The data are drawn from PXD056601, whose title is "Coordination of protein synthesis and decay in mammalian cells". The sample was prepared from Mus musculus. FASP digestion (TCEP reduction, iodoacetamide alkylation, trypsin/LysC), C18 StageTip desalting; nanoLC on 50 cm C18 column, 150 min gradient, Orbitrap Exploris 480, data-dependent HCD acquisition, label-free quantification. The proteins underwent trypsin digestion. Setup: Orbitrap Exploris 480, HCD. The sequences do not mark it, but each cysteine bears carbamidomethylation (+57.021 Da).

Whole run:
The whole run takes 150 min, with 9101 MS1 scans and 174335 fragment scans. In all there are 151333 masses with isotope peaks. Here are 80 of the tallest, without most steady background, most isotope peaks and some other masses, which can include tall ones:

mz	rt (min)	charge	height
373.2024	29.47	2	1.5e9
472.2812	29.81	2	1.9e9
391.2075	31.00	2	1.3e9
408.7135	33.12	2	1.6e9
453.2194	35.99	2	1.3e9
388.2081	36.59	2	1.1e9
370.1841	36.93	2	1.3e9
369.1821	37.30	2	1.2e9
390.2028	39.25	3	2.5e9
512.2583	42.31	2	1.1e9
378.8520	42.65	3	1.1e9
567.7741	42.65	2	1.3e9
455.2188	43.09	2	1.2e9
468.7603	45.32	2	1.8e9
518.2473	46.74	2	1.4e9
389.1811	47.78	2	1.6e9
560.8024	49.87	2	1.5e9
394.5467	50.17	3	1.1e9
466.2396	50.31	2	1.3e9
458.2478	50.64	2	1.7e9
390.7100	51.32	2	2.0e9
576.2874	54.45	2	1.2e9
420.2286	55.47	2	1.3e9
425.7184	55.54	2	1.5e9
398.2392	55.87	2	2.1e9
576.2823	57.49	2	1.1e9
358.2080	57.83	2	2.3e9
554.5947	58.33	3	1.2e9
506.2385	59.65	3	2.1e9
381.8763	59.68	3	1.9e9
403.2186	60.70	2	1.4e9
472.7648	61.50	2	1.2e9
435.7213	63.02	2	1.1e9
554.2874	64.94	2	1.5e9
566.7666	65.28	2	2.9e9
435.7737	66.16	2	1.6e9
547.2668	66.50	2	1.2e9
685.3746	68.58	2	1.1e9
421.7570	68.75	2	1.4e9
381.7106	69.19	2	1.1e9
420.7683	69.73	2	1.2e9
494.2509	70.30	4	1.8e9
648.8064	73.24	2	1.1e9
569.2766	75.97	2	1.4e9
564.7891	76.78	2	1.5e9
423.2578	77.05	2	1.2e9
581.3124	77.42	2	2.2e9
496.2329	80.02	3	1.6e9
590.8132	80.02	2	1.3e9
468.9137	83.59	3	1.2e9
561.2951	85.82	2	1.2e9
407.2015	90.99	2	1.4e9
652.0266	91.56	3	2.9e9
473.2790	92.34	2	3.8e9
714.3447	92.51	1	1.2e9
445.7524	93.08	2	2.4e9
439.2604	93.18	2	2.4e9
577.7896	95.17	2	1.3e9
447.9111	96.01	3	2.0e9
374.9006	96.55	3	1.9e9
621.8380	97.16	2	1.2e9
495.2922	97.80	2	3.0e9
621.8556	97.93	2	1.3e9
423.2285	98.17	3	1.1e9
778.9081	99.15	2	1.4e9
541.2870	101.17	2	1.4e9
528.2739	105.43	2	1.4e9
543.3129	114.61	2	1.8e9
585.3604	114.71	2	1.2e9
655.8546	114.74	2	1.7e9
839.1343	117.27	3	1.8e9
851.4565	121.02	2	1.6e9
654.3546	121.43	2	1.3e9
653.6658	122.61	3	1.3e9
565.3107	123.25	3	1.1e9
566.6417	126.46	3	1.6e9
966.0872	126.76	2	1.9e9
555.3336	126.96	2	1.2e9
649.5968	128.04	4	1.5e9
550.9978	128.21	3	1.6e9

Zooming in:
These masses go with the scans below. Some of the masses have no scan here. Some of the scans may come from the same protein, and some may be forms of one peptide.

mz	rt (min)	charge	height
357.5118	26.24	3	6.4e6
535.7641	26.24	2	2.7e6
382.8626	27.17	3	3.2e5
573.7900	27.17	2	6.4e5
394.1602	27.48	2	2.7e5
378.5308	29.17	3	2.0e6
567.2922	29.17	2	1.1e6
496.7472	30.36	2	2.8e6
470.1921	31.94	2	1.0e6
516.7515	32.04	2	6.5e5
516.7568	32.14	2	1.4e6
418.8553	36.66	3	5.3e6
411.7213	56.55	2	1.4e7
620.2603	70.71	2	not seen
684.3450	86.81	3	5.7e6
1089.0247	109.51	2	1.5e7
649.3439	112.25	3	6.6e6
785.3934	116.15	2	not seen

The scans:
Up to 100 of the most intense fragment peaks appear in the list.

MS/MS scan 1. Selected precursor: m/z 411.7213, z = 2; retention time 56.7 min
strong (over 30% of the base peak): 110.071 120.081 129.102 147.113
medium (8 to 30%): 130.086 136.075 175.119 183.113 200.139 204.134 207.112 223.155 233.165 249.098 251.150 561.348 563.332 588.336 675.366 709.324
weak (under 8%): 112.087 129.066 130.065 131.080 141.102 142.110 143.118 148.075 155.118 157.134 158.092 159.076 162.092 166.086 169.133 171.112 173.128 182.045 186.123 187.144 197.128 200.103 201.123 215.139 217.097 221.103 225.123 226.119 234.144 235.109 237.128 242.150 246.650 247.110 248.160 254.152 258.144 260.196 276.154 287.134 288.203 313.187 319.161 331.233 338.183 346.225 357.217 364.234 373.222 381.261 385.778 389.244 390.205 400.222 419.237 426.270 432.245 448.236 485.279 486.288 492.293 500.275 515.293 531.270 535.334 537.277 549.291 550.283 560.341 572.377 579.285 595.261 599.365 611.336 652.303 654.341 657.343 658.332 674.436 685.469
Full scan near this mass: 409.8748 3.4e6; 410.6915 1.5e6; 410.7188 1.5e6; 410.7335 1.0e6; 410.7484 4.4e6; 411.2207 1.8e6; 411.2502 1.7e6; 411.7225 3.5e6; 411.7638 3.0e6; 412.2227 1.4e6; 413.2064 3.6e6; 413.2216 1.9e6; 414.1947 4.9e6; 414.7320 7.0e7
Labelled peaks:
ion	m/z
y1	147.113
y2	276.154
y3	389.244
y5	588.336
y6	675.366
y6 2+	338.183
b2	235.109
y1-H2O	129.102
y1-NH3	130.086
y2-H2O	258.144
y4-NH3	500.275
b2-H2O	217.097
b6-H2O	658.332
a2	207.112
internal-SAQ	287.134
internal-AQL	313.187
internal-SAQL	400.222
imm. F	120.081
Ranking:
#1 FSAQLEK: probable, 95%
Protein: Glycogen phosphorylase, brain form (Pygb, Q8CI94)
Probable co-eluting peptide: HLLQAIK (2+, m/z 411.76): b2 251.150, y2 260.196, y3 331.233, b3 364.234, b4 492.293, b5 563.332, y5 572.377

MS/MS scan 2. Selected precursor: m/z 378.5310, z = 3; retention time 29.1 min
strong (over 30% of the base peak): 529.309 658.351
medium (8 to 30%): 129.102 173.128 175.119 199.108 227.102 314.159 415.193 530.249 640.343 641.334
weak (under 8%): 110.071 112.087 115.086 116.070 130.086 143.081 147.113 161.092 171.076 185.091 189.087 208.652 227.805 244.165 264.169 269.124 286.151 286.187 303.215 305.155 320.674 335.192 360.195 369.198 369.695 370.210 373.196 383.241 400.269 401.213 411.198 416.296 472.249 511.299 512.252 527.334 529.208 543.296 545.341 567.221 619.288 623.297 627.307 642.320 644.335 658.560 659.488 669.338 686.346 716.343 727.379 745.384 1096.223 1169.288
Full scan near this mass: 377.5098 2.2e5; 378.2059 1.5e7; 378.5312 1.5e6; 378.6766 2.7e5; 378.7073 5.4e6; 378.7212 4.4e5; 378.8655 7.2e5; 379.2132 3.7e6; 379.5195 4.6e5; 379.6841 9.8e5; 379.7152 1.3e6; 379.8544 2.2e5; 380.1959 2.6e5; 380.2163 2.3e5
Labelled peaks:
ion	m/z
y1	147.113
y3	335.192
y4	472.249
y6	644.335
y7	745.384
y7 2+	373.196
b2	189.087
y1-H2O	129.102
y1-NH3	130.086
y6-NH3	627.307
y6-NH3 2+	314.159
y7-H2O	727.379
b2-H2O	171.076
a2	161.092
imm. H	110.071
Ranking:
#1 TSTVTTAHTSK: probable, 90%
Protein: Ral GTPase-activating protein subunit beta (Ralgapb, Q8BQZ4)

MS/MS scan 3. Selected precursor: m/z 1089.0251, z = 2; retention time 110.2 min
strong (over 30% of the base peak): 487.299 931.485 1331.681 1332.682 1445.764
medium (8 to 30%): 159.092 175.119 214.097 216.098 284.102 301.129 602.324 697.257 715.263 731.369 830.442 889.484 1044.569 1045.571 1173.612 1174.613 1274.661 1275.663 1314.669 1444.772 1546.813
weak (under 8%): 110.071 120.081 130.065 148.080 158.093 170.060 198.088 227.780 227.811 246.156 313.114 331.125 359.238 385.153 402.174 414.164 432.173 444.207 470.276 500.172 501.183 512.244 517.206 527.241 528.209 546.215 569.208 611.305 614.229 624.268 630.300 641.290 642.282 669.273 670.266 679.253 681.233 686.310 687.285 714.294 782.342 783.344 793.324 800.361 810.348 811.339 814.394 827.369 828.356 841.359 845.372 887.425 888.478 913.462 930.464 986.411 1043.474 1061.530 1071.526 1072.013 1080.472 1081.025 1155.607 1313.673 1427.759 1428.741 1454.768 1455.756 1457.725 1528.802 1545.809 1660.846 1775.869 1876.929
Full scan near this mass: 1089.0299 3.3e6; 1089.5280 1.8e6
Labelled peaks:
ion	m/z
y1	175.119
y2	246.156
y3	359.238
y4	487.299
y5	602.324
y6	731.369
y7	830.442
y8	931.485
y9	1044.569
y10	1173.612
y11	1274.661
y12	1331.681
y13	1444.772
y14	1545.809
y15	1660.846
y16	1775.869
y17	1876.929
b2	301.129
b3	402.174
b4	517.206
y1-NH3	158.093
y4-NH3	470.276
y8-H2O	913.462
y10-H2O	1155.607
y12-H2O	1313.673
y12-NH3	1314.669
y14-NH3	1528.802
b2-NH3	284.102
b3-NH3	385.153
b4-NH3	500.172
b5-H2O	614.229
b6-H2O	715.263
b7-H2O	828.356
b9-H2O	986.411
internal-NT-H2O	198.088
internal-NT	216.098
internal-NTD-H2O	313.114
internal-NTD	331.125
imm. W	159.092
y9 isotope	1045.571
y10 isotope	1174.613
y11 isotope	1275.663
Ranking:
#1 WNTDN[+0.9840]TLGTEITVEDQLAR: possible, 45%
#2 WNTDNTLGTEITVEDQLAR as its M+1 isotope: possible, 40%
Protein: Non-selective voltage-gated ion channel VDAC1 (Vdac1, Q60932)

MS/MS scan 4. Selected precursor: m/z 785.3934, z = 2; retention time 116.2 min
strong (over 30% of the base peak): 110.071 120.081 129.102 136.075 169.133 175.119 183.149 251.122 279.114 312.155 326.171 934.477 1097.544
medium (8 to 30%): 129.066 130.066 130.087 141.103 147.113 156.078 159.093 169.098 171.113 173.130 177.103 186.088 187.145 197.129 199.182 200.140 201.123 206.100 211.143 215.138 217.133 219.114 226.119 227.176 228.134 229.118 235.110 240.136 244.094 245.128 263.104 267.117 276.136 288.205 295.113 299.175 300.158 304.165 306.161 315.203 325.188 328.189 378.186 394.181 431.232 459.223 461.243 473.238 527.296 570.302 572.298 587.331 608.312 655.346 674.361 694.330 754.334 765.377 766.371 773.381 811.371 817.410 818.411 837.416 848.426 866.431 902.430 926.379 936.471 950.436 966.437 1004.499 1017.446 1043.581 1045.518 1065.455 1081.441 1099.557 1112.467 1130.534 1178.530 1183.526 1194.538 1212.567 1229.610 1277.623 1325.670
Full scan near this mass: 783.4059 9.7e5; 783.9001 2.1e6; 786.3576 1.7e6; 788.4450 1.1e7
Labelled peaks:
ion	m/z
y1	175.119
y5	587.331
y6	674.361
y7	837.416
y8	934.477
y9	1097.544
y10	1212.567
b2	245.128
b4	473.238
y5-NH3	570.302
a2	217.133
internal-PID	326.171
imm. F	120.081
imm. Y	136.075
Ranking:
#1 FPIDYPYSPPAFR: confident, 99%
Protein: Ubiquitin-conjugating enzyme E2 R1 (Cdc34, Q8CFI2)

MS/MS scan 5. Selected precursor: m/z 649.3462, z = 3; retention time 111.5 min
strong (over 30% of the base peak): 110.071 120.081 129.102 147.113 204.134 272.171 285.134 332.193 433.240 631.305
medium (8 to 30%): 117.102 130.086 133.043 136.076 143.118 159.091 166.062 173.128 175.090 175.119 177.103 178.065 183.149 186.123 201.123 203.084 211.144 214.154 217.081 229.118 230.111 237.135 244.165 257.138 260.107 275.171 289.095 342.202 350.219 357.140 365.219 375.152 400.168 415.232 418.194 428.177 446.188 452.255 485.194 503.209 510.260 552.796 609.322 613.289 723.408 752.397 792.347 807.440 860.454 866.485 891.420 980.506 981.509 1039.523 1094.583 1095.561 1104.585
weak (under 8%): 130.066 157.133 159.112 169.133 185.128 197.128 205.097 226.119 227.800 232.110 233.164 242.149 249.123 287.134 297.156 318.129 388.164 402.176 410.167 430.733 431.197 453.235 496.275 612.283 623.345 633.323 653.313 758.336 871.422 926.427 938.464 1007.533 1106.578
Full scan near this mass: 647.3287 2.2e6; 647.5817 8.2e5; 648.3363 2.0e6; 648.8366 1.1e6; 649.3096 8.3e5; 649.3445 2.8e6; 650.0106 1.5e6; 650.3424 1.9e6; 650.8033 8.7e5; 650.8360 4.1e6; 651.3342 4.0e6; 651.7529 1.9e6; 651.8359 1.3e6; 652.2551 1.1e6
Labelled peaks:
ion	m/z
y1	147.113
y4	496.275
y6	723.408
y7	860.454
y7 2+	430.733
y8	1007.533
y9	1104.585
y9 2+	552.796
b2	260.107
b3	388.164
y1-H2O	129.102
y1-NH3	130.086
a2	232.110
imm. H	110.071
imm. F	120.081
imm. C(cam)	133.043
imm. Y	136.076
Ranking:
#1 VCQILDIPFHQVSYVK: confident, 99%
Protein: Mitochondrial tRNA-specific 2-thiouridylase 1 (Trmu, Q9DAT5)

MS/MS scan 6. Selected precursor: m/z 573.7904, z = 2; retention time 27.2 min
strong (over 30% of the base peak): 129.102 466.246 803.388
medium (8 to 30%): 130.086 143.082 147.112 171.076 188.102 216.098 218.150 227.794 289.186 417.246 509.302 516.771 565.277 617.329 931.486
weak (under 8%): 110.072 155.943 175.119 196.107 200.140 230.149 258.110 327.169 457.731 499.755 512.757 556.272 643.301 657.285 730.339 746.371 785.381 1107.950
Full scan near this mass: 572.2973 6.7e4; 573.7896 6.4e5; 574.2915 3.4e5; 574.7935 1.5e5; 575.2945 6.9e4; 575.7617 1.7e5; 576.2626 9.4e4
Labelled peaks:
ion	m/z
y1	147.112
y2	218.150
y3	289.186
y4	417.246
y6	617.329
y7	746.371
y8	803.388
y9	931.486
y9 2+	466.246
y10 2+	516.771
b2	216.098
b7	730.339
y1-H2O	129.102
y1-NH3	130.086
y2-H2O	200.140
y8-H2O	785.381
y9-NH3 2+	457.731
b3-NH3	327.169
a2	188.102
precursor-NH3 2+	565.277
internal-AA	143.082
internal-TK	230.149
internal-EQ	258.110
Ranking:
#1 NTKGEAEQAAK: confident, 99%
Protein: Interleukin-1 receptor accessory protein (Il1rap, Q61730)

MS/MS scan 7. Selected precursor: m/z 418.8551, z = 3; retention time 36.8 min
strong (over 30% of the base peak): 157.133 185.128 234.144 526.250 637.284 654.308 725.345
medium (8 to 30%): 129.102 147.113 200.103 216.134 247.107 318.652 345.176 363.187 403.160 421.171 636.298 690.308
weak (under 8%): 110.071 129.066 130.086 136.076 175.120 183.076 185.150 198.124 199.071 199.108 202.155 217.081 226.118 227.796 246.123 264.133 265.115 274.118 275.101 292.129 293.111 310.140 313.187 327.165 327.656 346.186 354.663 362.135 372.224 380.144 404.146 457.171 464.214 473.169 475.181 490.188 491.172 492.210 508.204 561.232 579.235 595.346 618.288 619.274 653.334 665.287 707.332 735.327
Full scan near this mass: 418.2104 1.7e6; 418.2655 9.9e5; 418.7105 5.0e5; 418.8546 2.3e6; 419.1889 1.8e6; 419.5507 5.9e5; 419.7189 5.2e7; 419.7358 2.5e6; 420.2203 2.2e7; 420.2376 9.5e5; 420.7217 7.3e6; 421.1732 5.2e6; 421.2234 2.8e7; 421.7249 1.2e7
Labelled peaks: nothing assigned
Ranking: unassigned

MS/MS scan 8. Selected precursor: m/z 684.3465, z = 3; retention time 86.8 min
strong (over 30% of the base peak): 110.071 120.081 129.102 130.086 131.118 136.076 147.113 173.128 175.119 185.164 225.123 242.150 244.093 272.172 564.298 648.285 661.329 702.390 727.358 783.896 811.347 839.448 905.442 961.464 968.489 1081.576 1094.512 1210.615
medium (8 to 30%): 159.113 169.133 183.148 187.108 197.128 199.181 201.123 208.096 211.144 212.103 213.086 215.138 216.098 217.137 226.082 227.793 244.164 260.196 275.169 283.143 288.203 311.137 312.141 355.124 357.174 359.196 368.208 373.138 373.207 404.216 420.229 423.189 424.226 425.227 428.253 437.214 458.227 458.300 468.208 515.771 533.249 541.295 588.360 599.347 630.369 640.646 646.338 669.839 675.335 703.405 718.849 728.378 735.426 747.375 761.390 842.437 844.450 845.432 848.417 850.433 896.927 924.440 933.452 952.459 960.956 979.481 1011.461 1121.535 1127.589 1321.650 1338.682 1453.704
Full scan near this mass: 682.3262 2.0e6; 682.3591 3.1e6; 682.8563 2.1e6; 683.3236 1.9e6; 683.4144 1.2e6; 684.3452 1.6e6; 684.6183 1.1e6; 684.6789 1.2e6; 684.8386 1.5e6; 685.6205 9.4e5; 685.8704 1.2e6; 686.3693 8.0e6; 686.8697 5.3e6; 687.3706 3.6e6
Labelled peaks:
ion	m/z
y1	175.119
y6	702.390
y7	839.448
y7 2+	420.229
y8	968.489
y9	1081.576
y9 2+	541.295
y10	1210.615
y11	1338.682
y11 2+	669.839
y12	1453.704
y12 2+	727.358
y13 2+	783.896
y14 2+	848.417
y15 2+	905.442
b2	242.150
y11-NH3	1321.650
y11-NH3 2+	661.329
y12-NH3 2+	718.849
y15-NH3 2+	896.927
y16-NH3 2+	960.956
b2-NH3	225.123
b4-NH3	468.208
internal-DQE-H2O	355.124
internal-DQE	373.138
imm. H	110.071
y16-NH3 2+ isotope	961.464
Ranking:
#1 LQNEIDQELEHNNSLVR: confident, 99%
Protein: PDZ domain-containing protein 8 (Pdzd8, B9EJ80)

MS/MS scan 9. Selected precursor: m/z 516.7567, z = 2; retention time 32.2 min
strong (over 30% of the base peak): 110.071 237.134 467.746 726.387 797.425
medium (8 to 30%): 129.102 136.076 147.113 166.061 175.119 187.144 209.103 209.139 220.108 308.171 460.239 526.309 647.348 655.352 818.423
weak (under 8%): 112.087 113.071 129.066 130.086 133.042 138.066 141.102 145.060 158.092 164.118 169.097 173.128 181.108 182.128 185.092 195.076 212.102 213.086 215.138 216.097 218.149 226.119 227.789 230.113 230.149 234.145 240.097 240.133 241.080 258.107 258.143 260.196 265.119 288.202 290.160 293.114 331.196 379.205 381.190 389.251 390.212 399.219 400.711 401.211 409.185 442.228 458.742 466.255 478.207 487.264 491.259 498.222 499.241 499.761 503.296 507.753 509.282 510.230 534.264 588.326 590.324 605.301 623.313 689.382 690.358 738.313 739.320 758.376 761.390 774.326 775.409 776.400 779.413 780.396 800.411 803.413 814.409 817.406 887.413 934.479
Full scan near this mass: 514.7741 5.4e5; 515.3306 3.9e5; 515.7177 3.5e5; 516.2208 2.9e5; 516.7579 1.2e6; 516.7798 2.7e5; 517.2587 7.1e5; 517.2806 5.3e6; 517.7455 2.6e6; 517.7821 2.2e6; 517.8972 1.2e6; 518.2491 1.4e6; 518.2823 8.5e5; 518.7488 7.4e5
Labelled peaks:
ion	m/z
y1	175.119
y2	288.202
y4	503.296
y5	590.324
y6	647.348
y7	775.409
b2	258.107
y1-NH3	158.092
y7-NH3	758.376
y7-H2O 2+	379.205
y8-NH3	887.413
b2-H2O	240.097
b2-NH3	241.080
a2	230.113
precursor-H2O 2+	507.753
imm. R-NH3	112.087
Ranking:
#1 QEQGSSQIR: probable, 90%
Protein: Ral GTPase-activating protein subunit beta (Ralgapb, Q8BQZ4)
Probable co-eluting peptide: VHAAEHTLR (2+, m/z 517.28): b2 237.134, b3 308.171, y3 389.251, y4 526.309, y5 655.352, y6 726.387, y7 797.425, y8 934.479

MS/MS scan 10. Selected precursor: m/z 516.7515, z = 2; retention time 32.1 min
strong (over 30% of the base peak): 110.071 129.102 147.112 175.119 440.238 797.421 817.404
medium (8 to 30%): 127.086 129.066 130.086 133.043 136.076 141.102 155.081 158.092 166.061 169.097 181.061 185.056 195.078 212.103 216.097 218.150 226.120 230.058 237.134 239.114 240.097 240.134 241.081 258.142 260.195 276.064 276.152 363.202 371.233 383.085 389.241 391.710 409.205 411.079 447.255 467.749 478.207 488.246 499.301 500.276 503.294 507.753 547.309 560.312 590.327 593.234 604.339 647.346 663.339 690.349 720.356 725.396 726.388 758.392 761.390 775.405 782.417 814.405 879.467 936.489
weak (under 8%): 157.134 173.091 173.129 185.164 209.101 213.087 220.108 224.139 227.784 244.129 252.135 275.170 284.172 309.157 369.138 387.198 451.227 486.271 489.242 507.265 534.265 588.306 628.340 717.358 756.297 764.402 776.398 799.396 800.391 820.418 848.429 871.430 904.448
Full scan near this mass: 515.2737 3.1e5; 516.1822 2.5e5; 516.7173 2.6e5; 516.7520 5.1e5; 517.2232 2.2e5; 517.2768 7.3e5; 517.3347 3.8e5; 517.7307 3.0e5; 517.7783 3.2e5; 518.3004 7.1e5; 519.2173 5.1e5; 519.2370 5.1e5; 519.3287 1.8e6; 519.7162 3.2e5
Same precursor as scan 9 and at about the same time. The peaks in common include scan 9's y1, y4, y5, y6 and y7.
Labelled peaks:
ion	m/z
y1	175.119
y4	503.294
y5	590.327
y6	647.346
y7	775.405
y8	904.448
y1-NH3	158.092
y4-NH3	486.271
b2-H2O	240.097
b2-NH3	241.081
b3-NH3	369.138
precursor-H2O 2+	507.753
Ranking:
#1 QEQGSSQIR: probable, 90%
Protein: Ral GTPase-activating protein subunit beta (Ralgapb, Q8BQZ4)

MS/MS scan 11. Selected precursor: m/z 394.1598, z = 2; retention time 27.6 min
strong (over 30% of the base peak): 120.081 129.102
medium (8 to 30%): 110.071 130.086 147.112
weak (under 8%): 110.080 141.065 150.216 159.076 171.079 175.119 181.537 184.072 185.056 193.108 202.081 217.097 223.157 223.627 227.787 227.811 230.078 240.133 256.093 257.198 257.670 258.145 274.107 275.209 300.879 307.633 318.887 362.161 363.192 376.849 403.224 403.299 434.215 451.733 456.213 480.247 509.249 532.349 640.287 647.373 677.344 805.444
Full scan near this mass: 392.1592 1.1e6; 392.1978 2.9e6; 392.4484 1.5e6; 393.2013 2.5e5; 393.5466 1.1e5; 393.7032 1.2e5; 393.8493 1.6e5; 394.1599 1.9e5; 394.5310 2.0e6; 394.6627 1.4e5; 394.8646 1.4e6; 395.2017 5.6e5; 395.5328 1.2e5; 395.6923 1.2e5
Labelled peaks: nothing assigned
Ranking: none found

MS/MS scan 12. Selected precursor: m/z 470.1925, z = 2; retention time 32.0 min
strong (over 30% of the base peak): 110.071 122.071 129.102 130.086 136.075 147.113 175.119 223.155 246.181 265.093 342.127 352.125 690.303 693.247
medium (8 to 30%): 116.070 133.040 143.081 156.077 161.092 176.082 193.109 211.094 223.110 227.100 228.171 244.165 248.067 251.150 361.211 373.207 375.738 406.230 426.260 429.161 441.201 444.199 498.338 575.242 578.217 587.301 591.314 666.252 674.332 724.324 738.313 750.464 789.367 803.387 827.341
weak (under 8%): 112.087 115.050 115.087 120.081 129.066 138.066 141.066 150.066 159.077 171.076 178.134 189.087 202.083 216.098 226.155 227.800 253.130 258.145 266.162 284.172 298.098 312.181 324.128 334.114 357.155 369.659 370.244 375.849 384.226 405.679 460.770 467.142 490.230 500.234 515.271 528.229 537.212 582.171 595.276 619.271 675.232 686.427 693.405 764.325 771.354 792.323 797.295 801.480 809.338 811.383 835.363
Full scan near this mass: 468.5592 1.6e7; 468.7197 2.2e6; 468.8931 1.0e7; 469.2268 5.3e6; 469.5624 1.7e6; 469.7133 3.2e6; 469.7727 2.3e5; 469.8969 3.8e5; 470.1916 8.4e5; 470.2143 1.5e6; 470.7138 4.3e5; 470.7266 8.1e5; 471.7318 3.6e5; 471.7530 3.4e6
Labelled peaks:
ion	m/z
y1	147.113
y2	284.172
y3	444.199
y4	575.242
y5	738.313
y5 2+	369.659
b2	115.050
b3	202.083
y1-H2O	129.102
y1-NH3	130.086
y2-H2O	266.162
imm. H	110.071
imm. Y	136.075
Ranking:
#1 GGSYMCHK: confident, 99%
Protein: Formylglycine-generating enzyme (Sumf1, Q8R0F3)
Probable co-eluting peptide: HIAEEADR (2+, m/z 470.73): y1 175.119, b2 251.150, y4 490.230, y5 619.271, y6 690.303, y7 803.387

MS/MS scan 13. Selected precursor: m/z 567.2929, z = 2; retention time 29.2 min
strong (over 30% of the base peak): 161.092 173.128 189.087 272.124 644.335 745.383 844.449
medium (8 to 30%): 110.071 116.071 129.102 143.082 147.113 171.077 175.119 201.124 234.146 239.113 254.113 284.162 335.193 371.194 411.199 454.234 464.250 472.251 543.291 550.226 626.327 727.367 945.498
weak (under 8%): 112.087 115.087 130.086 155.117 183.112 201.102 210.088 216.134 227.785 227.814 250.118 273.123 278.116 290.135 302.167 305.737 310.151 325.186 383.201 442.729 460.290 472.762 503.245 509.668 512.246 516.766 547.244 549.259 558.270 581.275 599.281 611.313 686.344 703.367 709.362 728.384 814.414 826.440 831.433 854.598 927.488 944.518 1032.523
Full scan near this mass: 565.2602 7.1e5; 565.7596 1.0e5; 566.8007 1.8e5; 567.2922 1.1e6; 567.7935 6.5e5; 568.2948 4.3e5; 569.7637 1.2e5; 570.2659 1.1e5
Same neutral mass as scan 2, at another charge and at about the same time. The peaks in common include that scan's b2, y1, y3, y4, y6 and y7.
Labelled peaks:
ion	m/z
y1	147.113
y2	234.146
y3	335.193
y4	472.251
y5	543.291
y6	644.335
y7	745.383
y8	844.449
y9	945.498
y10	1032.523
y10 2+	516.766
b2	189.087
b3	290.135
y1-H2O	129.102
y1-NH3	130.086
y2-H2O	216.134
y4-H2O	454.234
y6-H2O	626.327
y7-H2O	727.367
y8-H2O	826.440
y9-H2O	927.488
y9-H2O 2+	464.250
b2-H2O	171.077
b3-H2O	272.124
b4-H2O	371.194
a2	161.092
internal-TV-CO	173.128
internal-TV-H2O	183.112
internal-TV	201.124
internal-HT	239.113
internal-TAH	310.151
internal-TTAH	411.199
imm. H	110.071
Ranking:
#1 TSTVTTAHTSK: confident, 99%
Protein: Ral GTPase-activating protein subunit beta (Ralgapb, Q8BQZ4)

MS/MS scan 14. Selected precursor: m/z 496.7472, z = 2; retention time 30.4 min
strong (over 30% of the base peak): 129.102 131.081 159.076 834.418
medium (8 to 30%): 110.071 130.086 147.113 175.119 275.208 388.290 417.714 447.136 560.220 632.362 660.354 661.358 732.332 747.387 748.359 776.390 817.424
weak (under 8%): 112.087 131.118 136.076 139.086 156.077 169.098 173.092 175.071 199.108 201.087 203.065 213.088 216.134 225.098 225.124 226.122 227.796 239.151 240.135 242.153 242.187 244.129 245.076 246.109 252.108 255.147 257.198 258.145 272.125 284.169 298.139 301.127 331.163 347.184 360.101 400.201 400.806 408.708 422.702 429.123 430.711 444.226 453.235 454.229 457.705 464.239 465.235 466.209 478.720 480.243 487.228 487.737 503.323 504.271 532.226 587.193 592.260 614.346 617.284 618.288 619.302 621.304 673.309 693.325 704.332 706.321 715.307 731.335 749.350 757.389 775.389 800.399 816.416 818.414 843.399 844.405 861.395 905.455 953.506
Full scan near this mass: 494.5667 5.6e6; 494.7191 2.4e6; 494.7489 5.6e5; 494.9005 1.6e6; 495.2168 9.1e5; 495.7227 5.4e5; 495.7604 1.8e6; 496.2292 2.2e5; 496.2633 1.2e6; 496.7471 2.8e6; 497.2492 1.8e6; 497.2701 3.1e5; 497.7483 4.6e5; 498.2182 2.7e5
Labelled peaks:
ion	m/z
y1	147.113
y2	275.208
y3	388.290
y4	503.323
y5	632.362
y6	747.387
y7	834.418
y7 2+	417.714
y8	905.455
y8 2+	453.235
b2	159.076
b3	246.109
y1-H2O	129.102
y1-NH3	130.086
y2-H2O	257.198
y5-H2O	614.346
y7-H2O	816.416
y7-H2O 2+	408.708
y8-H2O 2+	444.226
b6-H2O	587.193
a2	131.081
precursor-H2O 2+	487.737
internal-SD-CO	175.071
internal-SD	203.065
internal-LK	242.187
internal-DE	245.076
internal-DED	360.101
internal-SDED	447.136
Ranking:
#1 SASDEDLKK: confident, 99%
Protein: DnaJ homolog subfamily B member 12 (Dnajb12, Q9QYI4)

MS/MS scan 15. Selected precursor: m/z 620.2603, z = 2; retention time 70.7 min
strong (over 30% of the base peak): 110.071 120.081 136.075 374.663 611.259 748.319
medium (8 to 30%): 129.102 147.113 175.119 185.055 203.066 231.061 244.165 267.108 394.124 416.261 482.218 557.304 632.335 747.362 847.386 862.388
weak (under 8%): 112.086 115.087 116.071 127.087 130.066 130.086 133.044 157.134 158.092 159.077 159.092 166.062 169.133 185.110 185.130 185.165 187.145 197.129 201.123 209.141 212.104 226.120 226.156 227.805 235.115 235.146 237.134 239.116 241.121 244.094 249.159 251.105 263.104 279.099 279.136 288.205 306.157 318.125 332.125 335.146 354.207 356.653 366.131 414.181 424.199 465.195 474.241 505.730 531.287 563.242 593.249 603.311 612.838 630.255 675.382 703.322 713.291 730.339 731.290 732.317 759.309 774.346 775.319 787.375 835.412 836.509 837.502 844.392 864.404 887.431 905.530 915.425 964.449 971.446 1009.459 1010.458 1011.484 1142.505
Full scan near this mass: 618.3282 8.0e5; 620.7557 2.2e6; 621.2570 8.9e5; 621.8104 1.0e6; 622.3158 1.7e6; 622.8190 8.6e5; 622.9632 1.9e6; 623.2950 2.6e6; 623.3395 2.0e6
Labelled peaks:
ion	m/z
y1	175.119
y2	288.205
y3	416.261
y4	531.287
y5	632.335
y6	747.362
y7	862.388
y8	1009.459
b2	231.061
y1-NH3	158.092
y6-NH3	730.339
a2	203.066
precursor-H2O 2+	611.259
imm. R-NH3	112.086
imm. F	120.081
y8 isotope	1010.458
Ranking:
#1 DDFDDTDQLR: confident, 99%
Protein: NEDD4 family-interacting protein 1 (Ndfip1, Q8R0W6)

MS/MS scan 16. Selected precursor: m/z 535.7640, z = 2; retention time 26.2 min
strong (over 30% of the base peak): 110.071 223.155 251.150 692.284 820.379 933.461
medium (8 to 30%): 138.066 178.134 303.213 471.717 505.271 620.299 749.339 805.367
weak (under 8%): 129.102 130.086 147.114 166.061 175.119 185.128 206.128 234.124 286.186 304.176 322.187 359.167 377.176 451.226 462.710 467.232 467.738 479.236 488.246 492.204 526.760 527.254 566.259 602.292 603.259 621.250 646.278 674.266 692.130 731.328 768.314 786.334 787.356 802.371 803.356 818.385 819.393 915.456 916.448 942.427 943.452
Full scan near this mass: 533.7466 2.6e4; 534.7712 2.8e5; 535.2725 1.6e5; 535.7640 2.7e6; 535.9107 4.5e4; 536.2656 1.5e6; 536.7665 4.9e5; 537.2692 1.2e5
Labelled peaks:
ion	m/z
y1	147.114
y2	303.213
y4	505.271
y5	620.299
y6	749.339
y7	820.379
y8	933.461
y8 2+	467.232
b2	251.150
b3	322.187
b4	451.226
b5	566.259
b7	768.314
b8 2+	462.710
y1-H2O	129.102
y1-NH3	130.086
y2-NH3	286.186
y4-NH3	488.246
y5-H2O	602.292
y6-H2O	731.328
y7-H2O	802.371
y7-NH3	803.356
y8-H2O	915.456
b3-H2O	304.176
a2	223.155
precursor-H2O 2+	526.760
precursor-NH3 2+	527.254
internal-IA	185.128
internal-SDR	359.167
imm. H	110.071
y8 2+ isotope	467.738
Ranking:
#1 HIAEDSDRK: confident, 99%
Protein: Tropomyosin beta chain (Tpm2, P58774)

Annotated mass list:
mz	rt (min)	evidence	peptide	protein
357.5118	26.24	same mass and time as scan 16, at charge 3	HIAEDSDRK	Tpm2
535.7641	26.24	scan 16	HIAEDSDRK	Tpm2
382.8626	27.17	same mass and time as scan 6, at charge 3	NTKGEAEQAAK	Il1rap
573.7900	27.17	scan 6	NTKGEAEQAAK	Il1rap
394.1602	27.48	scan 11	unknown	-
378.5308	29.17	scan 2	TSTVTTAHTSK	Ralgapb
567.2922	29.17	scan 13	TSTVTTAHTSK	Ralgapb
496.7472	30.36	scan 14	SASDEDLKK	Dnajb12
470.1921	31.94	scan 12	GGSYMCHK	Sumf1
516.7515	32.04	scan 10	QEQGSSQIR	Ralgapb
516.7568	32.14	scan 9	QEQGSSQIR	Ralgapb
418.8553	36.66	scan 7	unknown	-
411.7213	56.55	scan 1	FSAQLEK	Pygb
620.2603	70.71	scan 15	DDFDDTDQLR	Ndfip1
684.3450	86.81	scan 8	LQNEIDQELEHNNSLVR	Pdzd8
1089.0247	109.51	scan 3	WNTDN[+0.9840]TLGTEITVEDQLAR (uncertain)	Vdac1
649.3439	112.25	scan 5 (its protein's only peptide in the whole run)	VCQILDIPFHQVSYVK	Trmu (rests on one peptide)
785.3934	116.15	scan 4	FPIDYPYSPPAFR	Cdc34

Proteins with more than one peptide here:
- Scans 2, 9, 10 and 13: 2 peptides of Ral GTPase-activating protein subunit beta (Ralgapb, Q8BQZ4). These scans cover residues 131-139 and 398-408 of its 1484 residues.